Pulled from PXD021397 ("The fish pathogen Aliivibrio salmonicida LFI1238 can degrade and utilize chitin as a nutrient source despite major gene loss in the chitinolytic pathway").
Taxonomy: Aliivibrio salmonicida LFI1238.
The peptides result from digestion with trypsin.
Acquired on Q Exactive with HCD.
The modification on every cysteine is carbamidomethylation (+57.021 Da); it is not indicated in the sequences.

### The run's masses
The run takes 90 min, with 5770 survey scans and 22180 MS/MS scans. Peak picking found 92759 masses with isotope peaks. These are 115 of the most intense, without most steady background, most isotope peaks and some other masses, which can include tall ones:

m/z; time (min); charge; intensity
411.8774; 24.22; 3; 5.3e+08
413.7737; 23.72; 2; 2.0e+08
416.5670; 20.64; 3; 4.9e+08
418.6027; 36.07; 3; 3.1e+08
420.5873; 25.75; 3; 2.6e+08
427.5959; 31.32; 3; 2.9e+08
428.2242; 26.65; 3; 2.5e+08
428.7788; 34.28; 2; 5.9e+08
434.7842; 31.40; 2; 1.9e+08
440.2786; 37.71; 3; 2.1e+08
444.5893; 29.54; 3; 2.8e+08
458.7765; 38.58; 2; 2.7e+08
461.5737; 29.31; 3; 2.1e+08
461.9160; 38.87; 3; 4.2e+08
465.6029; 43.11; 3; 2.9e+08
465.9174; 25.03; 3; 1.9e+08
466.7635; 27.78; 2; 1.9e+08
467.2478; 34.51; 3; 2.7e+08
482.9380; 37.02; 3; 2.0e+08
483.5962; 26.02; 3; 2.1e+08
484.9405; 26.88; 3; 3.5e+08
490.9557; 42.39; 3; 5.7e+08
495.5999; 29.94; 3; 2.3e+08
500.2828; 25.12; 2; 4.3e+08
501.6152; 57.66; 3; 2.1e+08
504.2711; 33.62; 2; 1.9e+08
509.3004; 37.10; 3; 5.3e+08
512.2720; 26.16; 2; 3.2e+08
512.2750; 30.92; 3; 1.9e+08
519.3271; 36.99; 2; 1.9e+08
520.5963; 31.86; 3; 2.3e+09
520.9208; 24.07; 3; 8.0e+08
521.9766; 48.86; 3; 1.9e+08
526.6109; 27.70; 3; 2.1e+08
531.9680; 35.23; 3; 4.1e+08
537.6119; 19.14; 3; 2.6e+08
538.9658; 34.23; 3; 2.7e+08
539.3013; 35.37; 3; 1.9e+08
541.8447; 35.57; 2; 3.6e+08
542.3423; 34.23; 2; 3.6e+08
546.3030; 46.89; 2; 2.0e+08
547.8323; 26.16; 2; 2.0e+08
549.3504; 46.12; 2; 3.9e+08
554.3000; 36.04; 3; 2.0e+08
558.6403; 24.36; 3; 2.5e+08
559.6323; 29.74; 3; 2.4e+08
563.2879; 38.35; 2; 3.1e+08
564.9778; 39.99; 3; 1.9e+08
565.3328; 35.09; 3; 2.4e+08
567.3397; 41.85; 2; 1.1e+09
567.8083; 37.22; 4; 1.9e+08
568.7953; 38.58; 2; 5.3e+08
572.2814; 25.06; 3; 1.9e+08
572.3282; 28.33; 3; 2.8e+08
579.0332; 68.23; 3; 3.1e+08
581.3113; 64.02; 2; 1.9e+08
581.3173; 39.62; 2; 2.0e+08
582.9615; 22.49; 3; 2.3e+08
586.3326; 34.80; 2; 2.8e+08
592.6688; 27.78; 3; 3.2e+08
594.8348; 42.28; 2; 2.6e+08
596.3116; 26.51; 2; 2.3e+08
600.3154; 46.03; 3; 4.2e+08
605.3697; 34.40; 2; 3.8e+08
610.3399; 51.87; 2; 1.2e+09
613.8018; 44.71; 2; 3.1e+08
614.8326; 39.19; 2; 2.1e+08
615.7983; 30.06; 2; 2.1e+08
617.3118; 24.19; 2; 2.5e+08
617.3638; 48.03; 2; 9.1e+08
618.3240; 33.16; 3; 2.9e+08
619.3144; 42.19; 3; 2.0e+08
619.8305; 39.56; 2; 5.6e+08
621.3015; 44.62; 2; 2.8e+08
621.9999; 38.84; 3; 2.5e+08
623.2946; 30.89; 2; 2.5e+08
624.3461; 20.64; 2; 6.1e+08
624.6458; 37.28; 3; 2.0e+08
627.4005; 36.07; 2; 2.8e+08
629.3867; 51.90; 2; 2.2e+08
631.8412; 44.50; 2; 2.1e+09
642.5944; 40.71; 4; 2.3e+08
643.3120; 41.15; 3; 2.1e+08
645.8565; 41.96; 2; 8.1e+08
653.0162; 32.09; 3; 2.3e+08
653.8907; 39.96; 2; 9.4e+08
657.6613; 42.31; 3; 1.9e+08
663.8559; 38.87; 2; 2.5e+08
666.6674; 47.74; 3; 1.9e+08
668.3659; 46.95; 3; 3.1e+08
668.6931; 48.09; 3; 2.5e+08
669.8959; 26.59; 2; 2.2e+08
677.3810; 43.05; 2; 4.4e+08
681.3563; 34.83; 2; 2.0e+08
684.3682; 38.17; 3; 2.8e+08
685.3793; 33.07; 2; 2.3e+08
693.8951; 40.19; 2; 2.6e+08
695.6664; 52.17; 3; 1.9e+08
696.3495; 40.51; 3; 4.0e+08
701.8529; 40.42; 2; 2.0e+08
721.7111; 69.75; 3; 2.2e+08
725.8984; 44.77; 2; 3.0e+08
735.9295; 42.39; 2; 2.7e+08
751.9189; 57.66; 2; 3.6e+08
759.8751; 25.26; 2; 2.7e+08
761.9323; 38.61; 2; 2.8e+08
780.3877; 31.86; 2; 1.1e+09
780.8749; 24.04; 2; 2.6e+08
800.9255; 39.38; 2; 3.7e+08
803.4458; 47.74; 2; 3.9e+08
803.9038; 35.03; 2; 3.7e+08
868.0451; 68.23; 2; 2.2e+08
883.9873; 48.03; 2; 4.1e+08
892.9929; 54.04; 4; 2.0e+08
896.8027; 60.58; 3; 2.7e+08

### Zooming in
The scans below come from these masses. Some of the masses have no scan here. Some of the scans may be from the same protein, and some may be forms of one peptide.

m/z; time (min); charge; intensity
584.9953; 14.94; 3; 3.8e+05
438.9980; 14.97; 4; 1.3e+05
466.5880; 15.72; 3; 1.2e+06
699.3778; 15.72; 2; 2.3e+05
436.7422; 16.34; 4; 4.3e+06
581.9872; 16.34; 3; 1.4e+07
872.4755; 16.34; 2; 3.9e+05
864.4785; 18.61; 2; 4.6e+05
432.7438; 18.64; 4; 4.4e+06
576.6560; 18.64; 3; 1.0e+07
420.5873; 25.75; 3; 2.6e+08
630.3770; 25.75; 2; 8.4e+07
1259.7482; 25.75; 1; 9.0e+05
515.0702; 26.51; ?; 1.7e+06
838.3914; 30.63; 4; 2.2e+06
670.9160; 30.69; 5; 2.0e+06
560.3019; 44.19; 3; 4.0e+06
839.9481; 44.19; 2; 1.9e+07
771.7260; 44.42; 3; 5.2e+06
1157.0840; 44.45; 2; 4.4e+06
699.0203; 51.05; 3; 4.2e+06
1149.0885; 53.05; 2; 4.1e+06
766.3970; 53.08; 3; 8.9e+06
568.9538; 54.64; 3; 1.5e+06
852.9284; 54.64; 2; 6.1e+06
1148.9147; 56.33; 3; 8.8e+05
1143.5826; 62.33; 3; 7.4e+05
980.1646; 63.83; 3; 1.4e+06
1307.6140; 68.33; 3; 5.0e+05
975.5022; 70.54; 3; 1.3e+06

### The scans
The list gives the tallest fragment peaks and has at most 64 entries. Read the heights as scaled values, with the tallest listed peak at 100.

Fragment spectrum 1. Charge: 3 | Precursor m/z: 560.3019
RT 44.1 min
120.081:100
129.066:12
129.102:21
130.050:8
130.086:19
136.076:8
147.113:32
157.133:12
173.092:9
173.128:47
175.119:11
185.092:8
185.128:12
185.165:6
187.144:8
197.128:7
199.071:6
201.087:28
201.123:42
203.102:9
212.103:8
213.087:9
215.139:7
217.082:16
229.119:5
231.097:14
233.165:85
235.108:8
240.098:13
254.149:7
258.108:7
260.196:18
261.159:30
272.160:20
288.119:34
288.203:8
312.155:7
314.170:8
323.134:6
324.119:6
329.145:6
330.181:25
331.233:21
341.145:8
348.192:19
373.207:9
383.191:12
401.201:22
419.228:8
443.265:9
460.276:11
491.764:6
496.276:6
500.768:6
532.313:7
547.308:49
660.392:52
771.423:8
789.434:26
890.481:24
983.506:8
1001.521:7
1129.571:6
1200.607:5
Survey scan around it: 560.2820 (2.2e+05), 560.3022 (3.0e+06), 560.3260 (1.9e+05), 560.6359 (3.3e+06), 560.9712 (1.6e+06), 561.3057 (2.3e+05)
Peptide matches:
* LFSLAEQTELSEAIK (99%)
Protein: Glucose-6-phosphate isomerase (pgi, B6ELK8)
Annotation: 120.08 is Imm-F; 129.10 is y1-H2O; 130.09 is y1-NH3; 147.11 is y1; 157.13 is LA-CO internal; 173.09 is AE-CO internal; 173.13 is SL-CO internal; 185.13 is LA internal; 199.07 is SE-H2O internal; 201.09 is AE internal; 201.12 is SL internal; 203.10 is TE-CO internal; 213.09 is TE-H2O internal; 217.08 is SE internal; 231.10 is TE internal; 233.17 is a2; 235.11 is FS internal; 240.10 is EQ-H2O internal; 254.15 is SLA-H2O internal; 258.11 is EQ internal; 260.20 is y2; 261.16 is b2; 272.16 is SLA internal; 288.12 is SEA internal; 314.17 is LAE internal; 329.15 is AEQ internal; 330.18 is b3-H2O; 331.23 is y3; 348.19 is b3; 401.20 is SLAE internal; 419.23 is FSLA internal; 443.27 is b4-H2O; 460.28 is y4; 500.77 is y9-H2O^2+; 532.31 is b5; 547.31 is y5; 660.39 is y6; 771.42 is y7-H2O; 789.43 is y7; 890.48 is y8; 1001.52 is y9-NH3; 1129.57 is y10-H2O; 1200.61 is y11-H2O

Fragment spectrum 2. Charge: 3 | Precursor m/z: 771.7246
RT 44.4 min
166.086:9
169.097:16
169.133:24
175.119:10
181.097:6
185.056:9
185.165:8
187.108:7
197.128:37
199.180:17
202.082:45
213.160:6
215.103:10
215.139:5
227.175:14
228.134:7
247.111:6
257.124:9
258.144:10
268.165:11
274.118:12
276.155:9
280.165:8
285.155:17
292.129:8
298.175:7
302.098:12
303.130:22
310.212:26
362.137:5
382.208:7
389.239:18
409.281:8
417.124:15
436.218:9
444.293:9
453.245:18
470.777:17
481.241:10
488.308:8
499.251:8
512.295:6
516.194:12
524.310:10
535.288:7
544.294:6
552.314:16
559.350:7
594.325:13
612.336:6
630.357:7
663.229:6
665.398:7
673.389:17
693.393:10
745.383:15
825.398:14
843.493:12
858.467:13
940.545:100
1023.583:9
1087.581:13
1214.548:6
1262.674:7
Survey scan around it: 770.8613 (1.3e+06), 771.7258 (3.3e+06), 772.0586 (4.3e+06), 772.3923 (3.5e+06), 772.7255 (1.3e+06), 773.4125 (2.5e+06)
Peptide matches:
* SNTPVIVDGEDVM(ox)PAVNAVLEK (99%)
Protein: Glucose-6-phosphate isomerase (pgi, B6ELK8)
Annotation: 169.10 is PA internal; 169.13 is PV-CO internal; 185.06 is b2-NH3; 185.17 is VI-CO internal; 187.11 is VD-CO internal; 197.13 is PV internal; 202.08 is b2; 213.16 is VI internal; 215.10 is VD internal; 247.11 is VM(ox) internal; 258.14 is y2-H2O; 268.17 is PAV internal; 276.16 is y2; 280.17 is TPV-H2O internal; 285.16 is AVN internal; 298.18 is TPV internal; 302.10 is DGE internal; 303.13 is b3; 310.21 is PVI internal; 362.14 is DVM(ox) internal; 382.21 is PAVN internal; 389.24 is y3; 409.28 is PVIV internal; 417.12 is DGED internal; 453.25 is PAVNA internal; 470.78 is y9^2+; 481.24 is b5-H2O; 488.31 is y4; 499.25 is b5; 512.30 is y10-CH4SO^2+; 524.31 is PVIVD internal; 535.29 is y10-H2O^2+; 544.29 is y10^2+; 552.31 is PAVNAV internal; 559.35 is y5; 594.33 is b6-H2O; 612.34 is b6; 673.39 is y6; 693.39 is b7-H2O; 843.49 is y8; 940.55 is y9; 1023.58 is y10-CH4SO; 1087.58 is y10

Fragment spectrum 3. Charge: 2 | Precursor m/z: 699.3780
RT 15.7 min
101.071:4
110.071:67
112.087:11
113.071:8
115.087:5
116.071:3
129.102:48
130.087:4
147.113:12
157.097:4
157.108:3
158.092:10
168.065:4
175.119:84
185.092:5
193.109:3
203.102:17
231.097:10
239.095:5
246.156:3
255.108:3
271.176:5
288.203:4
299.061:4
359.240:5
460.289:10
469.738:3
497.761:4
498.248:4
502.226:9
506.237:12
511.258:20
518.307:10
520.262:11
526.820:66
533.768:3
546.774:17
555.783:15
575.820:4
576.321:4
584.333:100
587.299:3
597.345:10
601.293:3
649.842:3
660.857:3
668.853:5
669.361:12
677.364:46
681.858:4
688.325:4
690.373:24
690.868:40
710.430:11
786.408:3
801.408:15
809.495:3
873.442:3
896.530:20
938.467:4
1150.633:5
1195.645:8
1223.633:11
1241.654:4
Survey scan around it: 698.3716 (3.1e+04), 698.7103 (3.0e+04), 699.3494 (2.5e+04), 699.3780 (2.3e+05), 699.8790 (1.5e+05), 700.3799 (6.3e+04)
Peptide matches:
* TEDRSVLHTALR (99%)
Protein: Glucose-6-phosphate isomerase (pgi, B6ELK8)
Annotation: 110.07 is Imm-H; 112.09 is Imm-R-NH3; 157.11 is y1-H2O; 158.09 is y1-NH3; 175.12 is y1; 203.10 is a2; 231.10 is b2; 271.18 is y2-NH3; 288.20 is y2; 359.24 is y3; 460.29 is y4; 469.74 is b8^2+; 502.23 is b4; 511.26 is b9-H2O^2+; 518.31 is y9-NH3^2+; 520.26 is b9^2+; 526.82 is y9^2+; 546.77 is b10-H2O^2+; 555.78 is b10^2+; 575.82 is y10-NH3^2+; 576.32 is y10-NH3^2+ iso1; 584.33 is y10^2+; 597.35 is y5; 688.33 is b6; 690.37 is precursor-H2O^2+; 690.87 is precursor-NH3^2+; 710.43 is y6; 801.41 is b7; 809.50 is y7; 896.53 is y8; 938.47 is b8; 1150.63 is y10-NH3; 1195.65 is a11; 1223.63 is b11

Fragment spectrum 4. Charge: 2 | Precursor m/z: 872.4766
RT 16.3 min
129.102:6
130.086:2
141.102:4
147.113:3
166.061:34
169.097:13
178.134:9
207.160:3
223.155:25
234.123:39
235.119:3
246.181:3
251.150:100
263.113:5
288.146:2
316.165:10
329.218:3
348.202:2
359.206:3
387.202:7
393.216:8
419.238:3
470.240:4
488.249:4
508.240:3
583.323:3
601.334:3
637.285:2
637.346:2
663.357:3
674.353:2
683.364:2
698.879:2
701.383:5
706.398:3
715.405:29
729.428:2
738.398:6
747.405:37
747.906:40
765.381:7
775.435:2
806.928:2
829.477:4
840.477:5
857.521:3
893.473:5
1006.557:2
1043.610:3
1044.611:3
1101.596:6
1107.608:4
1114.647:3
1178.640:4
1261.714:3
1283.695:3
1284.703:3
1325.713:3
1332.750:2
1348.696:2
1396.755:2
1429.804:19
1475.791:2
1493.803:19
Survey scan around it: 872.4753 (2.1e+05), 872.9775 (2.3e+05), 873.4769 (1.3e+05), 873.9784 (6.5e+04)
Peptide matches:
* LHPAFATLKKEDM(ox)VK (99%)
Protein: Exported protein (VSAL_I0356, B6EL36)
Annotation: 129.10 is y1-H2O; 130.09 is y1-NH3; 141.10 is PA-CO internal; 147.11 is y1; 169.10 is PA internal; 223.16 is a2; 235.12 is HP internal; 246.18 is y2; 251.15 is b2; 316.17 is PAF internal; 329.22 is y3-CH4SO; 348.20 is b3; 387.20 is PAFA internal; 393.22 is y3; 419.24 is b4; 488.25 is PAFAT internal; 508.24 is y4; 601.33 is PAFATL internal; 637.29 is y5; 637.35 is b6; 663.36 is y11^2+; 698.88 is y12^2+; 701.38 is y6-CH4SO; 715.41 is y13-CH4SO^2+; 738.40 is b7; 747.41 is y13^2+; 747.91 is y13^2+ iso1; 765.38 is y6; 806.93 is y14-H2O^2+; 829.48 is y7-CH4SO; 840.48 is precursor-CH4SO^2+; 893.47 is y7; 1006.56 is y8; 1043.61 is y9-CH4SO; 1044.61 is y9-CH4SO iso1; 1107.61 is y9; 1114.65 is y10-CH4SO; 1178.64 is y10; 1261.71 is y11-CH4SO; 1325.71 is y11; 1332.75 is y12-CH4SO; 1396.76 is y12; 1429.80 is y13-CH4SO; 1475.79 is y13-H2O; 1493.80 is y13

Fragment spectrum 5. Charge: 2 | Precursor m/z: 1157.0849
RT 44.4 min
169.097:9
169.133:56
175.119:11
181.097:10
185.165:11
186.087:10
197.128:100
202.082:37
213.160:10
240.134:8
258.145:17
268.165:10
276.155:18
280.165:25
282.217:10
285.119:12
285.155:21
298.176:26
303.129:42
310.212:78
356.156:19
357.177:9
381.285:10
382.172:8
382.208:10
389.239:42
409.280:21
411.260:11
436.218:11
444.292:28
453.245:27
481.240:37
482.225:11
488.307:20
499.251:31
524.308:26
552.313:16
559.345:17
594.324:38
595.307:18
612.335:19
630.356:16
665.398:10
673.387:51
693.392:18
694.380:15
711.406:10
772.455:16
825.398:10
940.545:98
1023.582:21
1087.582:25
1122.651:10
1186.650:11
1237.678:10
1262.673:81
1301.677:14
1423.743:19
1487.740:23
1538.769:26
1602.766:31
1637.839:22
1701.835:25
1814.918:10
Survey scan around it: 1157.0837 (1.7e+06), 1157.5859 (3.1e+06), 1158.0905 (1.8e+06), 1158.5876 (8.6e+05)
The same neutral mass as scan 2, in a different charge state and at about the same time. Shared peaks include that scan's b6, y2, y3, y4, y5, y6, y9 and y10.
Peptide matches:
* SNTPVIVDGEDVM(ox)PAVNAVLEK (99%)
Protein: Glucose-6-phosphate isomerase (pgi, B6ELK8)
Annotation: 169.10 is PA internal; 169.13 is PV-CO internal; 185.17 is VI-CO internal; 186.09 is NA internal; 197.13 is PV internal; 202.08 is b2; 213.16 is VI internal; 258.15 is y2-H2O; 268.17 is PAV internal; 276.16 is y2; 280.17 is TPV-H2O internal; 285.12 is b3-H2O; 285.16 is AVN internal; 298.18 is TPV internal; 303.13 is b3; 310.21 is PVI internal; 382.17 is b4-H2O; 382.21 is PAVN internal; 389.24 is y3; 409.28 is PVIV internal; 411.26 is TPVI internal; 453.25 is PAVNA internal; 481.24 is b5-H2O; 482.23 is b5-NH3; 488.31 is y4; 499.25 is b5; 524.31 is PVIVD internal; 552.31 is PAVNAV internal; 559.35 is y5; 594.32 is b6-H2O; 595.31 is b6-NH3; 612.34 is b6; 673.39 is y6; 693.39 is b7-H2O; 694.38 is b7-NH3; 711.41 is b7; 772.46 is y7; 940.55 is y9; 1023.58 is y10-CH4SO; 1087.58 is y10; 1122.65 is y11-CH4SO; 1186.65 is y11; 1237.68 is y12-CH4SO; 1301.68 is y12; 1423.74 is y14-CH4SO; 1487.74 is y14; 1538.77 is y15-CH4SO; 1602.77 is y15; 1637.84 is y16-CH4SO; 1701.84 is y16; 1814.92 is y17

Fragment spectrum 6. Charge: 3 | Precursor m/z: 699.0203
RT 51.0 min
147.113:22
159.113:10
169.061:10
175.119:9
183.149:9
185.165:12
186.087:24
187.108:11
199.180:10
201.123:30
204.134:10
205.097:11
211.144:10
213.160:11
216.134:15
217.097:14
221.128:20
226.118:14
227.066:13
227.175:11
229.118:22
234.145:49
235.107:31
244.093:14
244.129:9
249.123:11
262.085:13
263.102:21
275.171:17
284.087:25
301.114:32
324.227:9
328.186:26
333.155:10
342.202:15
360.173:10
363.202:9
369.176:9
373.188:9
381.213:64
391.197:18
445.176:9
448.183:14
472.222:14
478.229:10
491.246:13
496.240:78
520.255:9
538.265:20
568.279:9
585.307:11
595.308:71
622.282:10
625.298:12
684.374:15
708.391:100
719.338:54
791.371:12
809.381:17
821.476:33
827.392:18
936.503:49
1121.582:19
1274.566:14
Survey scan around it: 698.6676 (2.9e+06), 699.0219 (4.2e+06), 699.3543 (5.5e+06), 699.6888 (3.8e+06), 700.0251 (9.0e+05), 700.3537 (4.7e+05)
Peptide matches:
* FDKFSTTFGQDILVDFSK (99%)
Protein: Glucose-6-phosphate isomerase (pgi, B6ELK8)
Annotation: 147.11 is y1; 185.17 is LV-CO internal; 186.09 is GQ internal; 199.18 is IL-CO internal; 201.12 is DI-CO internal; 205.10 is FG internal; 213.16 is LV internal; 216.13 is y2-H2O; 221.13 is TF-CO internal; 227.18 is IL internal; 229.12 is DI internal; 234.15 is y2; 235.11 is a2; 244.09 is QD internal; 244.13 is DK internal; 249.12 is TF internal; 263.10 is b2; 301.11 is GQD internal; 328.19 is LVD internal; 333.16 is FGQ internal; 342.20 is DIL internal; 363.20 is a3; 373.19 is b3-H2O; 381.21 is y3; 391.20 is b3; 448.18 is FGQD internal; 478.23 is y4-H2O; 496.24 is y4; 520.26 is b4-H2O; 538.27 is b4; 595.31 is y5; 625.30 is b5; 708.39 is y6; 809.38 is b7-H2O; 821.48 is y7; 827.39 is b7; 936.50 is y8; 1121.58 is y10; 1274.57 is b11
Probable second peptide in the scan: M(ox)NPLLVSVEDNFPMTDAGK (3+, m/z 698.67): 204.13 is y2; 262.09 is b2; 275.17 is y3; 472.22 is b4; 491.25 is y5; 585.31 is b5; 622.28 is y6; 684.37 is b6; 719.34 is y7

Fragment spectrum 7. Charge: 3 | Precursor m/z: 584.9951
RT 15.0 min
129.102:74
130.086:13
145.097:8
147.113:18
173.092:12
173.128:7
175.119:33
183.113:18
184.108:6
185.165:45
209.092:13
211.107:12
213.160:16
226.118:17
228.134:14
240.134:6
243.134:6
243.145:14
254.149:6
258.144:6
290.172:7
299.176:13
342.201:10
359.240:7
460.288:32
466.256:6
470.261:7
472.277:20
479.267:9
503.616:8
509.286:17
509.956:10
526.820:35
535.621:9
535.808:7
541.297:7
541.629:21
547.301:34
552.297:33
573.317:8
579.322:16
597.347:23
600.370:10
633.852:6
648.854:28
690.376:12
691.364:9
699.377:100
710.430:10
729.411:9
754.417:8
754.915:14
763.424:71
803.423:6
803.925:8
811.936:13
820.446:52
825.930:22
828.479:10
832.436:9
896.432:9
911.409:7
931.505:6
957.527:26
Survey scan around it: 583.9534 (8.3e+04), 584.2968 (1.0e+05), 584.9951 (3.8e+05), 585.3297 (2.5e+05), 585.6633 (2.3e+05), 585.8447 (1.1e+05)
Compared with scan 3, the neutral mass is about 355.22 Da heavier. The peaks in common include that scan's y1, y3, y4, y5, y6 and y9^2+.
Peptide matches:
* INKTEDRSVLHTALR (99%)
Protein: Glucose-6-phosphate isomerase (pgi, B6ELK8)
Annotation: 145.10 is TA-CO internal; 173.09 is TA internal; 175.12 is y1; 185.17 is VL-CO internal; 211.11 is b2-NH3; 213.16 is VL internal; 228.13 is b2; 243.15 is NK internal; 290.17 is y5-H2O^2+; 299.18 is y5^2+; 359.24 is y3; 460.29 is y4; 509.29 is y13^3+; 526.82 is y9^2+; 547.30 is y14^3+; 579.32 is precursor-NH3^3+; 597.35 is y5; 648.85 is y11^2+; 690.38 is y12-H2O^2+; 699.38 is y12^2+; 710.43 is y6; 754.42 is y13-H2O^2+; 754.92 is y13-NH3^2+; 763.42 is y13^2+; 811.94 is y14-NH3^2+; 820.45 is y14^2+

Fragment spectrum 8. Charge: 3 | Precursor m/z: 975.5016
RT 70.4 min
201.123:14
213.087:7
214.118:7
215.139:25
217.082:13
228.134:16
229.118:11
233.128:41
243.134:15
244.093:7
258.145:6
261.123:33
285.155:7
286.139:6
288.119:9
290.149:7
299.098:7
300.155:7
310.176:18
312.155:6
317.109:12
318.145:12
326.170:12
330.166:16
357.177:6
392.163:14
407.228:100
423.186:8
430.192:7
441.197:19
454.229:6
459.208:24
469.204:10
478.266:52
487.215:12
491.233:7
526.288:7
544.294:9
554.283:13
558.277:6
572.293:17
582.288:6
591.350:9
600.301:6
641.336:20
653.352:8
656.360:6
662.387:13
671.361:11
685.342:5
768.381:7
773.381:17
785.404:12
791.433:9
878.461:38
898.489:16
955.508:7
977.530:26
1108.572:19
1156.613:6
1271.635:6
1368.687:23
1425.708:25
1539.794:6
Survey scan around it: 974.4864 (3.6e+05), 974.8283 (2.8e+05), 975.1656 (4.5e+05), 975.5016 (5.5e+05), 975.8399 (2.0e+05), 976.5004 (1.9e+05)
Peptide matches:
* EITDIVNIGIGGSDLGPYMVSEALAPYK via the M+2 peak (99%)
Protein: Glucose-6-phosphate isomerase (pgi, B6ELK8)
Annotation: 201.12 is DI-CO internal; 214.12 is VN internal; 215.14 is a2; 217.08 is TD internal; 228.13 is NI internal; 229.12 is DI internal; 233.13 is PY-CO internal; 243.13 is b2; 261.12 is PY internal; 285.16 is NIG internal; 286.14 is DLG internal; 288.12 is SEA internal; 310.18 is y2; 312.16 is ITD-H2O internal; 317.11 is GGSD internal; 318.15 is GPY internal; 326.17 is b3-H2O; 330.17 is ITD internal; 392.16 is PYM internal; 407.23 is y3; 441.20 is b4-H2O; 459.21 is b4; 478.27 is y4; 491.23 is PYMV internal; 544.29 is a5; 554.28 is b5-H2O; 572.29 is b5; 591.35 is y5; 653.35 is b6-H2O; 662.39 is y6; 671.36 is b6; 768.38 is b7-NH3; 785.40 is b7; 791.43 is y7; 878.46 is y8; 898.49 is b8; 955.51 is b9; 977.53 is y9; 1108.57 is y10; 1271.64 is y11; 1368.69 is y12; 1425.71 is y13

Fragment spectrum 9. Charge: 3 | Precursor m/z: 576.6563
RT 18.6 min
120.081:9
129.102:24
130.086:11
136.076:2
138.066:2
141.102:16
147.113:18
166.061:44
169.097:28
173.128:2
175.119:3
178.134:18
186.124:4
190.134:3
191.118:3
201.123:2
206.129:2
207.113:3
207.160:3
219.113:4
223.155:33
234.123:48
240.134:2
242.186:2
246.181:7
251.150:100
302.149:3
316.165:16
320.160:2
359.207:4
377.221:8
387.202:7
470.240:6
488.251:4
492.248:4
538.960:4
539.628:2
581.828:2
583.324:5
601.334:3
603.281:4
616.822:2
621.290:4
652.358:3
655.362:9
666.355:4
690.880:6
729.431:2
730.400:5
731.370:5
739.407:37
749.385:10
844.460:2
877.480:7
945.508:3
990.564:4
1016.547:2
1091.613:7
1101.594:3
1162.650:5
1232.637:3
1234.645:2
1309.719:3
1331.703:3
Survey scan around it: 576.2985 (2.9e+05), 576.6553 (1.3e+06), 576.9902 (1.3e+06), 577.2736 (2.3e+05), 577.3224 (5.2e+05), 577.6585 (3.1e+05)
Compared with scan 4, the neutral mass is about 15.99 Da lighter. Shared peaks include scan 4's b2, y1 and y2. Moved by the same mass: scan 4's y3 to 377.22, y4 to 492.25, y5 to 621.29, y6 to 749.39, y7 to 877.48.
Peptide matches:
* LHPAFATLKKEDMVK (99%)
Protein: Exported protein (VSAL_I0356, B6EL36)
Annotation: 120.08 is Imm-F; 129.10 is y1-H2O; 130.09 is y1-NH3; 141.10 is PA-CO internal; 147.11 is y1; 169.10 is PA internal; 191.12 is AF-CO internal; 219.11 is AF internal; 223.16 is a2; 242.19 is LK internal; 246.18 is y2; 251.15 is b2; 302.15 is FAT-H2O internal; 316.17 is PAF internal; 320.16 is FAT internal; 377.22 is y3; 387.20 is PAFA internal; 488.25 is PAFAT internal; 492.25 is y4; 538.96 is y14^3+; 581.83 is y10^2+; 601.33 is PAFATL internal; 603.28 is y5-H2O; 621.29 is y5; 655.36 is y11^2+; 690.88 is y12^2+; 730.40 is y13-H2O^2+; 731.37 is y6-H2O; 739.41 is y13^2+; 749.39 is y6; 877.48 is y7; 990.56 is y8; 1091.61 is y9; 1162.65 is y10; 1309.72 is y11

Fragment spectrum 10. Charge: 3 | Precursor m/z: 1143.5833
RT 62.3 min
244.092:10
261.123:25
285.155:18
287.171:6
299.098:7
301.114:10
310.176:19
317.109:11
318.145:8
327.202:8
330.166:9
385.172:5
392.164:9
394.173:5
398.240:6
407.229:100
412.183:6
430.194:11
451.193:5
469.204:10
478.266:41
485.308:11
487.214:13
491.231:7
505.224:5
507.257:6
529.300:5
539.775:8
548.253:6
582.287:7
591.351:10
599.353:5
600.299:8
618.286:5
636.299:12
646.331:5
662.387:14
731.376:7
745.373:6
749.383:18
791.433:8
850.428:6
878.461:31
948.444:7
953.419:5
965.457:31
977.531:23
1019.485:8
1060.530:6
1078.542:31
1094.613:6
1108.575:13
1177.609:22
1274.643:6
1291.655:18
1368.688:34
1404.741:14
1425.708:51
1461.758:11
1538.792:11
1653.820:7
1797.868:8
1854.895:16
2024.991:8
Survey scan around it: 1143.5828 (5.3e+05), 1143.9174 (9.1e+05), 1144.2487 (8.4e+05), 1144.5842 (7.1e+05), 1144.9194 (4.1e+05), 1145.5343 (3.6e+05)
Peptide matches:
* GYTGKEITDIVNIGIGGSDLGPYMVSEALAPYK (99%)
Protein: Glucose-6-phosphate isomerase (pgi, B6ELK8)
Annotation: 261.12 is PY internal; 285.16 is NIG internal; 287.17 is TGK internal; 310.18 is y2; 317.11 is GGSD internal; 318.15 is GPY internal; 327.20 is IVN internal; 330.17 is ITD internal; 392.16 is PYM internal; 398.24 is NIGI internal; 407.23 is y3; 478.27 is y4; 491.23 is PYMV internal; 507.26 is b5; 539.78 is b10^2+; 591.35 is y5; 618.29 is b6-H2O; 636.30 is b6; 646.33 is b12^2+; 662.39 is y6; 731.38 is b14^2+; 749.38 is b7; 791.43 is y7; 850.43 is b8; 878.46 is y8; 965.46 is b9; 977.53 is y9; 1060.53 is b10-H2O; 1078.54 is b10; 1108.58 is y10; 1177.61 is b11; 1291.66 is b12; 1368.69 is y12; 1404.74 is b13; 1425.71 is y13; 1461.76 is b14; 1538.79 is y14; 1653.82 is y15; 1797.87 is y17; 1854.90 is y18; 2024.99 is y20

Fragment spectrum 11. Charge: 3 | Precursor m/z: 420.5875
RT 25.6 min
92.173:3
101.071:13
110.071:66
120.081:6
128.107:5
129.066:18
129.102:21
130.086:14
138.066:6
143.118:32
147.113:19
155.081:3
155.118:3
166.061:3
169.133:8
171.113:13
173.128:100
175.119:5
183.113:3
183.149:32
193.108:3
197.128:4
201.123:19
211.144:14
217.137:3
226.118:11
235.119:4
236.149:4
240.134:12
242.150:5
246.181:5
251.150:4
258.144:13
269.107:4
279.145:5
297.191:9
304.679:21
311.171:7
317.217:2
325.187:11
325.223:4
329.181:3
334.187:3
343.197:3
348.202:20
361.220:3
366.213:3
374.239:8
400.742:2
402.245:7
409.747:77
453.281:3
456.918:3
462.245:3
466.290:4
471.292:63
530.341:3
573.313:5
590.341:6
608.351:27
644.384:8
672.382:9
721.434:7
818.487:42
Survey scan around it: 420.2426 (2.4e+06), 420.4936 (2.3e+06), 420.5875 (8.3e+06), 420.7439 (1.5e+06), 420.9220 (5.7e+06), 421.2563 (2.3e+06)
Peptide matches:
* AGISIPLHPGAVK (99%)
Protein: Exported protein (VSAL_I0356, B6EL36)
Annotation: 101.07 is a2; 110.07 is Imm-H; 129.07 is b2; 129.10 is y1-H2O; 130.09 is y1-NH3; 143.12 is GI-CO internal; 147.11 is y1; 155.08 is PG internal; 171.11 is GI internal; 173.13 is IS-CO internal; 183.11 is IS-H2O internal; 183.15 is IP-CO internal; 201.12 is IS internal; 211.14 is IP internal; 226.12 is PGA internal; 235.12 is HP internal; 236.15 is y5^2+; 240.13 is GIS-H2O internal; 242.15 is b3; 246.18 is y2; 251.15 is LH internal; 258.14 is GIS internal; 304.68 is y6^2+; 311.17 is b4-H2O; 317.22 is y3; 325.19 is PGAV internal; 329.18 is b4; 348.20 is PLH internal; 361.22 is y7^2+; 374.24 is y4; 409.75 is y8^2+; 466.29 is y9^2+; 471.29 is y5; 573.31 is PLHPGA internal; 608.35 is y6; 721.43 is y7; 818.49 is y8

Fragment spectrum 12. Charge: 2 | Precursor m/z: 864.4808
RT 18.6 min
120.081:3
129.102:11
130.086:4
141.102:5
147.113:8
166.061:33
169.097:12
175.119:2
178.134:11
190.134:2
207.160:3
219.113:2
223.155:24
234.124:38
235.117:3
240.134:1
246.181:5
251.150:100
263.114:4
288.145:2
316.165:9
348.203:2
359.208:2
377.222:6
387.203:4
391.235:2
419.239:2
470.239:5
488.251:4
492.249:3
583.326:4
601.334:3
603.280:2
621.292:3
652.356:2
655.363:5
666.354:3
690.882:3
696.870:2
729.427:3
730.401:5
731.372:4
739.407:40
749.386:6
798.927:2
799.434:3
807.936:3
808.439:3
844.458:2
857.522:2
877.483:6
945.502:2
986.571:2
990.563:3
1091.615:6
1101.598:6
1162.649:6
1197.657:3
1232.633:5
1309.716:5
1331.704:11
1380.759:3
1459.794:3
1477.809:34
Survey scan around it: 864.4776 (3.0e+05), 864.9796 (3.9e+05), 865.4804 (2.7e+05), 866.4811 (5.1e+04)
Same neutral mass as scan 9, at another charge and at about the same time. Shared peaks include scan 9's y7, y8, y9, y10, y11, y11^2+, y12^2+ and y13^2+.
Peptide matches:
* LHPAFATLKKEDMVK (99%)
Protein: Exported protein (VSAL_I0356, B6EL36)
Annotation: 120.08 is Imm-F; 129.10 is y1-H2O; 130.09 is y1-NH3; 141.10 is PA-CO internal; 147.11 is y1; 169.10 is PA internal; 219.11 is AF internal; 223.16 is a2; 235.12 is HP internal; 246.18 is y2; 251.15 is b2; 316.17 is PAF internal; 348.20 is b3; 377.22 is y3; 387.20 is PAFA internal; 419.24 is b4; 488.25 is PAFAT internal; 492.25 is y4; 601.33 is PAFATL internal; 603.28 is y5-H2O; 621.29 is y5; 655.36 is y11^2+; 690.88 is y12^2+; 730.40 is y13-H2O^2+; 731.37 is y6-H2O; 739.41 is y13^2+; 749.39 is y6; 798.93 is y14-H2O^2+; 799.43 is y14-H2O^2+ iso1; 807.94 is y14^2+; 808.44 is y14^2+ iso1; 877.48 is y7; 990.56 is y8; 1091.62 is y9; 1162.65 is y10; 1309.72 is y11; 1380.76 is y12; 1459.79 is y13-H2O; 1477.81 is y13

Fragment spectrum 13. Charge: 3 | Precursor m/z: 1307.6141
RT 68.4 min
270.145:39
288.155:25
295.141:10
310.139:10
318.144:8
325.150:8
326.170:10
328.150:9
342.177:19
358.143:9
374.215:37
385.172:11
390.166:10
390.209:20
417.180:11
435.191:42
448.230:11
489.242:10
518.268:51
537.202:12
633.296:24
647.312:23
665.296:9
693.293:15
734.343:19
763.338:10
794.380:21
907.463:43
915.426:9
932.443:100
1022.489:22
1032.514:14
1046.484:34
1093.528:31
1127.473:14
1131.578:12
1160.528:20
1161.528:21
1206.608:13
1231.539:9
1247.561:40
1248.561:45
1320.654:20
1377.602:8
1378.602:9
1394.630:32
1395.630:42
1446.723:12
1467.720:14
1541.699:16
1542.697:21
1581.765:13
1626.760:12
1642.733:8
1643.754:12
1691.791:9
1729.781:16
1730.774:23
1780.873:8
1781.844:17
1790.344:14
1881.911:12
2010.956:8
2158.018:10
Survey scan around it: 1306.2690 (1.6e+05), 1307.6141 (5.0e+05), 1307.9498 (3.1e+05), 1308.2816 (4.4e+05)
Peptide matches:
* NINPTETQAWADLTAHFETAQNFNLADLFSADAQR (90%)
Protein: Glucose-6-phosphate isomerase (pgi, B6ELK8)
Annotation: 310.14 is PTE-H2O internal; 325.15 is b3-NH3; 328.15 is PTE internal; 342.18 is b3; 374.22 is y3; 489.24 is y4; 647.31 is y6; 794.38 is y7; 907.46 is y8; 1022.49 is y9; 1093.53 is y10; 1206.61 is y11; 1320.65 is y12; 1467.72 is y13; 1581.77 is y14; 1780.87 is y16; 1781.84 is y32-NH3^2+; 1790.34 is y32^2+; 1881.91 is y17; 2010.96 is y18; 2158.02 is y19

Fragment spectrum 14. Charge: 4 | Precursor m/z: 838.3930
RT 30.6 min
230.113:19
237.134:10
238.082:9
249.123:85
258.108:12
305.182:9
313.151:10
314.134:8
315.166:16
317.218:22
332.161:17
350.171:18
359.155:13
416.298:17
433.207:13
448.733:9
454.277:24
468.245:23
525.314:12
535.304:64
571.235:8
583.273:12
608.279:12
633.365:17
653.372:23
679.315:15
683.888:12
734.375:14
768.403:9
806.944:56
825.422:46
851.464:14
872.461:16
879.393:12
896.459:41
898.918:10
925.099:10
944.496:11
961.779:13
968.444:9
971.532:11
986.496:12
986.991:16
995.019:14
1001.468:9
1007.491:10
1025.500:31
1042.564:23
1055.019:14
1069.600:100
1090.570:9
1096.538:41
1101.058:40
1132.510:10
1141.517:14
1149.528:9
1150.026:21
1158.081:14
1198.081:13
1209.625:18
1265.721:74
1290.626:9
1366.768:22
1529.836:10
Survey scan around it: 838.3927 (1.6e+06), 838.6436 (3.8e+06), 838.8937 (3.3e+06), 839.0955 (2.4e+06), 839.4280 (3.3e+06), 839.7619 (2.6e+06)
Peptide matches:
* TFTTQETM(ox)TNAHSARDWFLAEAGDQAHVAK (99%)
Protein: Glucose-6-phosphate isomerase (pgi, B6ELK8)
Annotation: 249.12 is b2; 258.11 is EAG internal; 317.22 is y3; 332.16 is b3-H2O; 350.17 is b3; 359.16 is TQE internal; 433.21 is b4-H2O; 448.73 is y9^2+; 454.28 is y4; 525.31 is y5; 653.37 is y6; 768.40 is y7; 825.42 is y8; 896.46 is y9; 986.50 is y18^2+; 986.99 is y18^2+ iso1; 1007.49 is y10-H2O; 1025.50 is y10; 1055.02 is y19^2+; 1096.54 is y11; 1198.08 is y22^2+; 1209.63 is y12

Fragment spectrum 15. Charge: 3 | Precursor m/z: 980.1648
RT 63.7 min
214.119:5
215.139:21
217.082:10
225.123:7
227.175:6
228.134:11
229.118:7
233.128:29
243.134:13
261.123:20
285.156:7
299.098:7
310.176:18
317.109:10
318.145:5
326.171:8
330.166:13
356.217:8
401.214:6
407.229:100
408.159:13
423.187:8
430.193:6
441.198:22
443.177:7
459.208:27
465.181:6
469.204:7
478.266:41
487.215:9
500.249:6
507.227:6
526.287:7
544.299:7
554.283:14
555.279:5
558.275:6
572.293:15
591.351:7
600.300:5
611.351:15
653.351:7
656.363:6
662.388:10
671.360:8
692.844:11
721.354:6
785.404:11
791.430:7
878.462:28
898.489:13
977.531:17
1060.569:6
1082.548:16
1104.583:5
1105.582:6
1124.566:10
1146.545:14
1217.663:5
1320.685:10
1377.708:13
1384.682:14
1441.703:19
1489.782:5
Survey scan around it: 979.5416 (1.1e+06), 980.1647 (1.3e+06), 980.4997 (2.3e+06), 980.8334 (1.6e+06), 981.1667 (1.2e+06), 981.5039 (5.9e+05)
Against scan 10, the neutral mass is about 490.26 Da lighter. Recurring here: that scan's y2, y3, y4, y5, y6, y7, y8 and y9.
Peptide matches:
* EITDIVNIGIGGSDLGPYM(ox)VSEALAPYK (99%)
Protein: Glucose-6-phosphate isomerase (pgi, B6ELK8)
Annotation: 214.12 is VN internal; 215.14 is a2; 217.08 is TD internal; 225.12 is b2-H2O; 228.13 is NI internal; 229.12 is DI internal; 233.13 is PY-CO internal; 243.13 is b2; 261.12 is PY internal; 285.16 is NIG internal; 310.18 is y2; 317.11 is GGSD internal; 318.15 is GPY internal; 326.17 is b3-H2O; 330.17 is ITD internal; 407.23 is y3; 408.16 is PYM(ox) internal; 441.20 is b4-H2O; 459.21 is b4; 465.18 is GPYM(ox) internal; 478.27 is y4; 507.23 is PYM(ox)V internal; 544.30 is a5; 554.28 is b5-H2O; 572.29 is b5; 591.35 is y5; 653.35 is b6-H2O; 662.39 is y6; 671.36 is b6; 692.84 is y12^2+; 721.35 is y13^2+; 785.40 is b7; 791.43 is y7; 878.46 is y8; 898.49 is b8; 977.53 is y9; 1060.57 is y10-CH4SO; 1124.57 is y10; 1320.69 is y12-CH4SO; 1377.71 is y13-CH4SO; 1441.70 is y13

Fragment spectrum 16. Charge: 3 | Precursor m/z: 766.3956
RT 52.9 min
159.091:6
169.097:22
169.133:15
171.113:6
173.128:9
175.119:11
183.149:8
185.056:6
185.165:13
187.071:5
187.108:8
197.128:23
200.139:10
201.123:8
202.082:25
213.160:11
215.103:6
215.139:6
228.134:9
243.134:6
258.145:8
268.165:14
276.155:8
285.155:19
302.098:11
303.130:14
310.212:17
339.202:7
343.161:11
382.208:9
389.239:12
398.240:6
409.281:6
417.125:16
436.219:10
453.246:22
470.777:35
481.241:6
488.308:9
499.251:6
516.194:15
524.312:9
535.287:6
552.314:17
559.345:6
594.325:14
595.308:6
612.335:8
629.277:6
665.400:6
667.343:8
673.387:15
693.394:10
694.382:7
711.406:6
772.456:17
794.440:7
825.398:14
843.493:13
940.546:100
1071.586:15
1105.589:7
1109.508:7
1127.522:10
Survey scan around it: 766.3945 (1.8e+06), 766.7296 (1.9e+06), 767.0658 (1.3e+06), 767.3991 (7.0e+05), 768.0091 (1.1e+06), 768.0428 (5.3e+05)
Compared with scan 2, this peptide measures about 15.99 Da lighter. Shared peaks include scan 2's y2, y3, y4, y5, y6, y8, y9 and y9^2+. Moved by the same mass: scan 2's y10 to 1071.59.
Peptide matches:
* SNTPVIVDGEDVMPAVNAVLEK (99%)
Protein: Glucose-6-phosphate isomerase (pgi, B6ELK8)
Annotation: 169.10 is PA internal; 169.13 is PV-CO internal; 171.11 is AV internal; 185.06 is b2-NH3; 185.17 is VI-CO internal; 187.07 is GE internal; 187.11 is VD-CO internal; 197.13 is PV internal; 202.08 is b2; 213.16 is VI internal; 215.10 is VD internal; 215.14 is LE-CO internal; 243.13 is LE internal; 258.15 is y2-H2O; 268.17 is PAV internal; 276.16 is y2; 285.16 is AVN internal; 302.10 is DGE internal; 303.13 is b3; 310.21 is PVI internal; 382.21 is PAVN internal; 389.24 is y3; 398.24 is NAVL internal; 409.28 is PVIV internal; 417.13 is DGED internal; 453.25 is PAVNA internal; 470.78 is y9^2+; 481.24 is b5-H2O; 488.31 is y4; 499.25 is b5; 524.31 is PVIVD internal; 552.31 is PAVNAV internal; 559.35 is y5; 594.33 is b6-H2O; 595.31 is b6-NH3; 612.34 is b6; 673.39 is y6; 693.39 is b7-H2O; 694.38 is b7-NH3; 711.41 is b7; 772.46 is y7; 843.49 is y8; 940.55 is y9; 1071.59 is y10; 1109.51 is b11-H2O; 1127.52 is b11

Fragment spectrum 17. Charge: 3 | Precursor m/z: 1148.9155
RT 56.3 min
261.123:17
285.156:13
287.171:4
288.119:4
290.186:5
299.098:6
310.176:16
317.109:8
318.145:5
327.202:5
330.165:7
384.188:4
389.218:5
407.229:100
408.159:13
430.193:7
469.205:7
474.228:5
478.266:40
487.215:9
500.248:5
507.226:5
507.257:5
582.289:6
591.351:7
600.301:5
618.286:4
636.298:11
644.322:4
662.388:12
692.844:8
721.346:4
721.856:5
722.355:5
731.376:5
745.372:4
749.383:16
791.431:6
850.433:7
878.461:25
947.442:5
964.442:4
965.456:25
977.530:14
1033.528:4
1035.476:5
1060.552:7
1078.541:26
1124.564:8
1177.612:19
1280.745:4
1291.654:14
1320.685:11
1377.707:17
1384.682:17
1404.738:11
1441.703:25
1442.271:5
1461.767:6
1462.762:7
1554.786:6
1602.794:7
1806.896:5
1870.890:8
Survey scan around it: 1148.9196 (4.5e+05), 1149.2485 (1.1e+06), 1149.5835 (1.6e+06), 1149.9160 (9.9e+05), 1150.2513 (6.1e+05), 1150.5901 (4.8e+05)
Compared with scan 10, the neutral mass is about 16.00 Da heavier. The peaks in common include scan 10's y2, y3, y4, y5, y6, y7, y8 and y9. Shifted by that mass: that scan's y10 to 1124.56, y12 to 1384.68, y13 to 1441.70, y14 to 1554.79, y18 to 1870.89.
Peptide matches:
* GYTGKEITDIVNIGIGGSDLGPYM(ox)VSEALAPYK (99%)
Protein: Glucose-6-phosphate isomerase (pgi, B6ELK8)
Annotation: 261.12 is PY internal; 285.16 is NIG internal; 287.17 is TGK internal; 288.12 is SEA internal; 310.18 is y2; 317.11 is GGSD internal; 318.15 is GPY internal; 327.20 is IVN internal; 330.17 is ITD internal; 389.22 is y3-H2O; 407.23 is y3; 408.16 is PYM(ox) internal; 474.23 is b9-H2O^2+; 478.27 is y4; 507.23 is PYM(ox)V internal; 507.26 is b5; 591.35 is y5; 618.29 is b6-H2O; 636.30 is b6; 644.32 is y11^2+; 662.39 is y6; 692.84 is y12^2+; 731.38 is b14^2+; 749.38 is b7; 791.43 is y7; 850.43 is b8; 878.46 is y8; 947.44 is b9-H2O; 965.46 is b9; 977.53 is y9; 1078.54 is b10; 1124.56 is y10; 1177.61 is b11; 1291.65 is b12; 1320.69 is y12-CH4SO; 1377.71 is y13-CH4SO; 1384.68 is y12; 1404.74 is b13; 1441.70 is y13; 1461.77 is b14; 1462.76 is b14 iso1; 1554.79 is y14; 1806.90 is y18-CH4SO; 1870.89 is y18

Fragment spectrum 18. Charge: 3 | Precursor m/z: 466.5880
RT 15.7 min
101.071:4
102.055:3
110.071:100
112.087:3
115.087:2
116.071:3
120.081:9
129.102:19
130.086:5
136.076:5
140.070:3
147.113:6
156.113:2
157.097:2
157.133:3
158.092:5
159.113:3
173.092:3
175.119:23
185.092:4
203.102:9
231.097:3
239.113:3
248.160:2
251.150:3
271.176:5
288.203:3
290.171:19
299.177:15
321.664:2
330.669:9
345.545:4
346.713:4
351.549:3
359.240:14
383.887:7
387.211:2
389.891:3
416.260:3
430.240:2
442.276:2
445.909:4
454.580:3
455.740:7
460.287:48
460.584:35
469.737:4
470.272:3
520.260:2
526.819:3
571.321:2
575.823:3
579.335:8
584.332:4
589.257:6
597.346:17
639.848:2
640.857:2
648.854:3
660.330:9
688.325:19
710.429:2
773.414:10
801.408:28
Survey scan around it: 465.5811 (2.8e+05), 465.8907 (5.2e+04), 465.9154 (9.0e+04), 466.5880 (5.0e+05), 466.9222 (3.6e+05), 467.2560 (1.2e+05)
Same neutral mass as scan 3, in a different charge state and at about the same time. The peaks in common include scan 3's y1, y2, y3, y4, y5, y6, y9^2+ and y10^2+.
Peptide matches:
* TEDRSVLHTALR (99%)
Protein: Glucose-6-phosphate isomerase (pgi, B6ELK8)
Annotation: 102.06 is Imm-E; 110.07 is Imm-H; 112.09 is Imm-R-NH3; 158.09 is y1-NH3; 173.09 is TA internal; 175.12 is y1; 203.10 is a2; 231.10 is b2; 239.11 is HT internal; 251.15 is LH internal; 271.18 is y2-NH3; 288.20 is y2; 290.17 is y5-H2O^2+; 299.18 is y5^2+; 346.71 is y6-H2O^2+; 351.55 is y9^3+; 359.24 is y3; 389.89 is y10^3+; 442.28 is y4-H2O; 460.29 is y4; 460.58 is precursor-H2O^3+; 469.74 is b8^2+; 520.26 is b9^2+; 526.82 is y9^2+; 575.82 is y10-NH3^2+; 579.34 is y5-H2O; 584.33 is y10^2+; 589.26 is b5; 597.35 is y5; 639.85 is y11-H2O^2+; 648.85 is y11^2+; 660.33 is a6; 688.33 is b6; 710.43 is y6; 773.41 is a7; 801.41 is b7

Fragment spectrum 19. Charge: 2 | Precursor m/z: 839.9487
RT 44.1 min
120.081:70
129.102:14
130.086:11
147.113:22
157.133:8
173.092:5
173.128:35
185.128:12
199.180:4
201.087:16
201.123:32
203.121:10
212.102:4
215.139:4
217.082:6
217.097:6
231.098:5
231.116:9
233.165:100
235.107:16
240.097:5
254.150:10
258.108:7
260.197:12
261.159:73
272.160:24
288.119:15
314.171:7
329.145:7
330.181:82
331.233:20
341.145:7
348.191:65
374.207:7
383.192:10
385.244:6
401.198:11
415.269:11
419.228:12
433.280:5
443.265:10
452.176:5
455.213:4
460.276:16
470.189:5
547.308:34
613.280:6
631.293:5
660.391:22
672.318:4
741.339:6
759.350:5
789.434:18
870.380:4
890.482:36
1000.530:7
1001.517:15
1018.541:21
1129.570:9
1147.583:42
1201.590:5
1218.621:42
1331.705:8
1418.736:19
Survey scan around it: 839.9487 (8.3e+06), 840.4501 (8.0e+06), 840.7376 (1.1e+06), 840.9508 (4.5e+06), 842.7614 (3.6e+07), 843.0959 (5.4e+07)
Same neutral mass as scan 1, in a different charge state and at about the same time. The peaks in common include scan 1's y1, y2, y3, y4, y5, y6, y7 and y8.
Peptide matches:
* LFSLAEQTELSEAIK (99%)
Protein: Glucose-6-phosphate isomerase (pgi, B6ELK8)
Annotation: 120.08 is Imm-F; 129.10 is y1-H2O; 130.09 is y1-NH3; 147.11 is y1; 157.13 is LA-CO internal; 173.09 is AE-CO internal; 173.13 is SL-CO internal; 185.13 is LA internal; 201.09 is AE internal; 201.12 is SL internal; 217.08 is SE internal; 217.10 is FS-H2O internal; 231.10 is TE internal; 233.17 is a2; 235.11 is FS internal; 240.10 is EQ-H2O internal; 254.15 is SLA-H2O internal; 258.11 is EQ internal; 260.20 is y2; 261.16 is b2; 272.16 is SLA internal; 288.12 is SEA internal; 314.17 is LAE internal; 329.15 is AEQ internal; 330.18 is b3-H2O; 331.23 is y3; 348.19 is b3; 419.23 is FSLA internal; 443.27 is b4-H2O; 460.28 is y4; 547.31 is y5; 660.39 is y6; 789.43 is y7; 890.48 is y8; 1000.53 is y9-H2O; 1001.52 is y9-NH3; 1018.54 is y9; 1129.57 is y10-H2O; 1147.58 is y10; 1218.62 is y11; 1331.71 is y12; 1418.74 is y13

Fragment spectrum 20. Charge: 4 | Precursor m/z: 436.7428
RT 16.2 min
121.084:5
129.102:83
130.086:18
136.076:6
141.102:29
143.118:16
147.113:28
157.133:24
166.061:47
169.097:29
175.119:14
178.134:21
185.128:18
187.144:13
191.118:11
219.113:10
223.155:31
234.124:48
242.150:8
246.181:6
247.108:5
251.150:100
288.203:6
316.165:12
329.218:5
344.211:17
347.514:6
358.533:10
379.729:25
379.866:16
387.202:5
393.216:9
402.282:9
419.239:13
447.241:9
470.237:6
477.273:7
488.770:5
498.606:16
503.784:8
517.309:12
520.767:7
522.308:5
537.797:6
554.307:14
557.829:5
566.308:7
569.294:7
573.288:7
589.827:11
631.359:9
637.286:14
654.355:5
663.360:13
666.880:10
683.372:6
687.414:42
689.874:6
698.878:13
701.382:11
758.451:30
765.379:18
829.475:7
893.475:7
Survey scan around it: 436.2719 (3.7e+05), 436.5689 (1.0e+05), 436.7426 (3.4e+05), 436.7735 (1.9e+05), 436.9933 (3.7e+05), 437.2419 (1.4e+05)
The same neutral mass as scan 4, in a different charge state and at about the same time. The peaks in common include scan 4's y1, y2, y3, y5, y6, y7, y11^2+ and y12^2+.
Peptide matches:
* LHPAFATLKKEDM(ox)VK (99%)
Protein: Exported protein (VSAL_I0356, B6EL36)
Annotation: 129.10 is y1-H2O; 130.09 is y1-NH3; 147.11 is y1; 223.16 is a2; 246.18 is y2; 251.15 is b2; 316.17 is PAF internal; 329.22 is y3-CH4SO; 387.20 is PAFA internal; 393.22 is y3; 419.24 is b4; 447.24 is y7^2+; 498.61 is y13^3+; 503.78 is y8^2+; 522.31 is y9-CH4SO^2+; 554.31 is y9^2+; 557.83 is y10-CH4SO^2+; 566.31 is b5; 573.29 is y5-CH4SO; 589.83 is y10^2+; 631.36 is y11-CH4SO^2+; 637.29 is y5; 654.36 is y11-H2O^2+; 663.36 is y11^2+; 666.88 is y12-CH4SO^2+; 689.87 is y12-H2O^2+; 698.88 is y12^2+; 701.38 is y6-CH4SO; 765.38 is y6; 829.48 is y7-CH4SO; 893.48 is y7
Probable second peptide in the scan: IAGLDVKR (2+, m/z 436.27): 175.12 is y1; 185.13 is b2; 242.15 is b3; 402.28 is y3; 517.31 is y4; 687.41 is y6; 758.45 is y7

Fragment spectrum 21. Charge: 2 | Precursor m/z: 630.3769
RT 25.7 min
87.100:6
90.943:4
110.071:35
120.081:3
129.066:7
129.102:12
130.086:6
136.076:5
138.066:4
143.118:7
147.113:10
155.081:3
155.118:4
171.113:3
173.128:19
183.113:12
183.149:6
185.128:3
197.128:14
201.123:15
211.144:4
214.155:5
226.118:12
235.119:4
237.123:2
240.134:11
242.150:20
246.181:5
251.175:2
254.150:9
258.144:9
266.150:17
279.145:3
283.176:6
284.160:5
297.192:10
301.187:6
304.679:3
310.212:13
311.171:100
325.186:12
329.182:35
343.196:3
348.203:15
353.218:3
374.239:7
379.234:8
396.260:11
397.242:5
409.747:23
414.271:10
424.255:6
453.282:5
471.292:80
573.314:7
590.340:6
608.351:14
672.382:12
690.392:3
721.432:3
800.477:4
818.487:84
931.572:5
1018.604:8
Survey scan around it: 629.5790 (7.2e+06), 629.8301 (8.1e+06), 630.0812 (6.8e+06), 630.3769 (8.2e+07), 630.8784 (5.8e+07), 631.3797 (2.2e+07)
Same neutral mass as scan 11, at another charge and at about the same time. Shared peaks include scan 11's y2, y4, y5, y6, y6^2+, y7, y8 and y8^2+.
Peptide matches:
* AGISIPLHPGAVK (99%)
Protein: Exported protein (VSAL_I0356, B6EL36)
Annotation: 110.07 is Imm-H; 129.07 is b2; 129.10 is y1-H2O; 130.09 is y1-NH3; 143.12 is GI-CO internal; 147.11 is y1; 155.08 is PG internal; 171.11 is GI internal; 173.13 is IS-CO internal; 183.11 is IS-H2O internal; 183.15 is IP-CO internal; 201.12 is IS internal; 211.14 is IP internal; 214.16 is a3; 226.12 is PGA internal; 235.12 is HP internal; 240.13 is GIS-H2O internal; 242.15 is b3; 246.18 is y2; 258.14 is GIS internal; 301.19 is a4; 304.68 is y6^2+; 311.17 is b4-H2O; 325.19 is PGAV internal; 329.18 is b4; 348.20 is PLH internal; 374.24 is y4; 409.75 is y8^2+; 424.26 is b5-H2O; 471.29 is y5; 573.31 is PLHPGA internal; 608.35 is y6; 721.43 is y7; 818.49 is y8; 931.57 is y9; 1018.60 is y10

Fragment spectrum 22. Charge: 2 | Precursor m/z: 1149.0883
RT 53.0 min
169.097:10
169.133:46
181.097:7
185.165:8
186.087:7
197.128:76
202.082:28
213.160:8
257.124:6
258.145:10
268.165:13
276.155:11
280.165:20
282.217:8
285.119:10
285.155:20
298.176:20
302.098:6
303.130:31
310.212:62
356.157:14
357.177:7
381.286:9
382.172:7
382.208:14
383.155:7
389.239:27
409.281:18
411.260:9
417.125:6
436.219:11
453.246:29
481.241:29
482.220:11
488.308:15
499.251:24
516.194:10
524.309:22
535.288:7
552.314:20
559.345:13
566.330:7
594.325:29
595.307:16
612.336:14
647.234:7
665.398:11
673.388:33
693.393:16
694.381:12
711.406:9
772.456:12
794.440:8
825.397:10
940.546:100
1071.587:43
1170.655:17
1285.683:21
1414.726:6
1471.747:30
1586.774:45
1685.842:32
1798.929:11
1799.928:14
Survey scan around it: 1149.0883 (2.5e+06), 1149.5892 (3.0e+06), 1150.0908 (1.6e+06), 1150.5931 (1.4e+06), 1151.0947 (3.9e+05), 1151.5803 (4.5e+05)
Same neutral mass as scan 16, at another charge and at about the same time. Recurring here: scan 16's y2, y3, y4, y5, y6, y7, y9 and y10.
Peptide matches:
* SNTPVIVDGEDVMPAVNAVLEK (99%)
Protein: Glucose-6-phosphate isomerase (pgi, B6ELK8)
Annotation: 169.10 is PA internal; 169.13 is PV-CO internal; 185.17 is VI-CO internal; 186.09 is NA internal; 197.13 is PV internal; 202.08 is b2; 213.16 is VI internal; 258.15 is y2-H2O; 268.17 is PAV internal; 276.16 is y2; 280.17 is TPV-H2O internal; 285.12 is b3-H2O; 285.16 is AVN internal; 298.18 is TPV internal; 302.10 is DGE internal; 303.13 is b3; 310.21 is PVI internal; 382.17 is b4-H2O; 382.21 is PAVN internal; 383.16 is b4-NH3; 389.24 is y3; 409.28 is PVIV internal; 411.26 is TPVI internal; 417.13 is DGED internal; 453.25 is PAVNA internal; 481.24 is b5-H2O; 482.22 is b5-NH3; 488.31 is y4; 499.25 is b5; 524.31 is PVIVD internal; 552.31 is PAVNAV internal; 559.35 is y5; 594.33 is b6-H2O; 595.31 is b6-NH3; 612.34 is b6; 673.39 is y6; 693.39 is b7-H2O; 694.38 is b7-NH3; 711.41 is b7; 772.46 is y7; 940.55 is y9; 1071.59 is y10; 1170.66 is y11; 1285.68 is y12; 1414.73 is y13; 1471.75 is y14; 1586.77 is y15; 1685.84 is y16; 1798.93 is y17; 1799.93 is y17 iso1

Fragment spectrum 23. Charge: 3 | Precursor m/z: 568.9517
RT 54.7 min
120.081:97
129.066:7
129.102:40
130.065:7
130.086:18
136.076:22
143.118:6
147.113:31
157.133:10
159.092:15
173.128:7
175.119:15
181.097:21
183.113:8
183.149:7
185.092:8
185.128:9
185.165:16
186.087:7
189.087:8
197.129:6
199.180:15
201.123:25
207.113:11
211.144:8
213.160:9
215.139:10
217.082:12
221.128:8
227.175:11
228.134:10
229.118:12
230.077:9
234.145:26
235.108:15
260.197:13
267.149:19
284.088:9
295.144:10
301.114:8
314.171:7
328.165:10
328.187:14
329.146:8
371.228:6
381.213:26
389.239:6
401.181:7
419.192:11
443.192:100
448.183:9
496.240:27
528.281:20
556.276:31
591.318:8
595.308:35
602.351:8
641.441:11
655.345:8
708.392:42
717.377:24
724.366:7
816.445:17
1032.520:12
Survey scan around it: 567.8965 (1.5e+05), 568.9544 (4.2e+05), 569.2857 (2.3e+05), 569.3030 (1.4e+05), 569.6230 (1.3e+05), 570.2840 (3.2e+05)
Against scan 6, this peptide measures about 390.21 Da lighter. The peaks in common include scan 6's y1, y2, y3, y4, y5 and y6.
Peptide matches:
* FSTTFGQDILVDFSK (90%)
Protein: Glucose-6-phosphate isomerase (pgi, B6ELK8)
Annotation: 120.08 is Imm-F; 129.10 is y1-H2O; 130.09 is y1-NH3; 147.11 is y1; 207.11 is a2; 234.15 is y2; 235.11 is b2; 301.11 is GQD internal; 328.19 is LVD internal; 381.21 is y3; 419.19 is b4-H2O; 448.18 is FGQD internal; 496.24 is y4; 595.31 is y5; 708.39 is y6

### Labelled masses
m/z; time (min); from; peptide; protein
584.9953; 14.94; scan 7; INKTEDRSVLHTALR; pgi
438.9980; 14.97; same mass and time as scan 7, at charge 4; INKTEDRSVLHTALR; pgi
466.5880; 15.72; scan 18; TEDRSVLHTALR; pgi
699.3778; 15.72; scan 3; TEDRSVLHTALR; pgi
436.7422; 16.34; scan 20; LHPAFATLKKEDM(ox)VK; Exported protein (B6EL36)
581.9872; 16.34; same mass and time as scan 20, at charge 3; LHPAFATLKKEDM(ox)VK; Exported protein (B6EL36)
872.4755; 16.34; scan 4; LHPAFATLKKEDM(ox)VK; Exported protein (B6EL36)
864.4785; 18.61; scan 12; LHPAFATLKKEDMVK; Exported protein (B6EL36)
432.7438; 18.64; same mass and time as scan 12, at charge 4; LHPAFATLKKEDMVK; Exported protein (B6EL36)
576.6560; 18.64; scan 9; LHPAFATLKKEDMVK; Exported protein (B6EL36)
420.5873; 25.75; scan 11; AGISIPLHPGAVK; Exported protein (B6EL36)
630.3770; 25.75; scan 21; AGISIPLHPGAVK; Exported protein (B6EL36)
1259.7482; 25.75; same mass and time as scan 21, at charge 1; AGISIPLHPGAVK; Exported protein (B6EL36)
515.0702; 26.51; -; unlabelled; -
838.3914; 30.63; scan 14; TFTTQETM(ox)TNAHSARDWFLAEAGDQAHVAK; pgi
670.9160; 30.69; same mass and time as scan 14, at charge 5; TFTTQETM(ox)TNAHSARDWFLAEAGDQAHVAK; pgi
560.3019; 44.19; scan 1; LFSLAEQTELSEAIK; pgi
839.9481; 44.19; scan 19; LFSLAEQTELSEAIK; pgi
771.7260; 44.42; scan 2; SNTPVIVDGEDVM(ox)PAVNAVLEK; pgi
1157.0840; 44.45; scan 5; SNTPVIVDGEDVM(ox)PAVNAVLEK; pgi
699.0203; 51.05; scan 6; FDKFSTTFGQDILVDFSK; pgi
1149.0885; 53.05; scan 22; SNTPVIVDGEDVMPAVNAVLEK; pgi
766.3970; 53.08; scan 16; SNTPVIVDGEDVMPAVNAVLEK; pgi
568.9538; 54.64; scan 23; FSTTFGQDILVDFSK; pgi
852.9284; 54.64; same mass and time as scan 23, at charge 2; FSTTFGQDILVDFSK; pgi
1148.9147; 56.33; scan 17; GYTGKEITDIVNIGIGGSDLGPYM(ox)VSEALAPYK; pgi
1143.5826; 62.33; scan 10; GYTGKEITDIVNIGIGGSDLGPYMVSEALAPYK; pgi
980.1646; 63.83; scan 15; EITDIVNIGIGGSDLGPYM(ox)VSEALAPYK; pgi
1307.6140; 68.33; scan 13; NINPTETQAWADLTAHFETAQNFNLADLFSADAQR; pgi
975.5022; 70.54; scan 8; EITDIVNIGIGGSDLGPYMVSEALAPYK via the M+2 peak; pgi

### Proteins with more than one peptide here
- Scans 1, 2, 3, 5, 6, 7, 8, 10, 13, 14, 15, 16, 17, 18, 19, 22 and 23: 10 peptides of Glucose-6-phosphate isomerase (pgi, B6ELK8). These scans cover residues 4-56, 67-81, 89-103, 106-127, 142-174 and 210-239 of its 550 residues.
- Scans 4, 9, 11, 12, 20 and 21: 2 peptides of Exported protein (VSAL_I0356, B6EL36). These scans cover residues 288-315 of its 324 residues.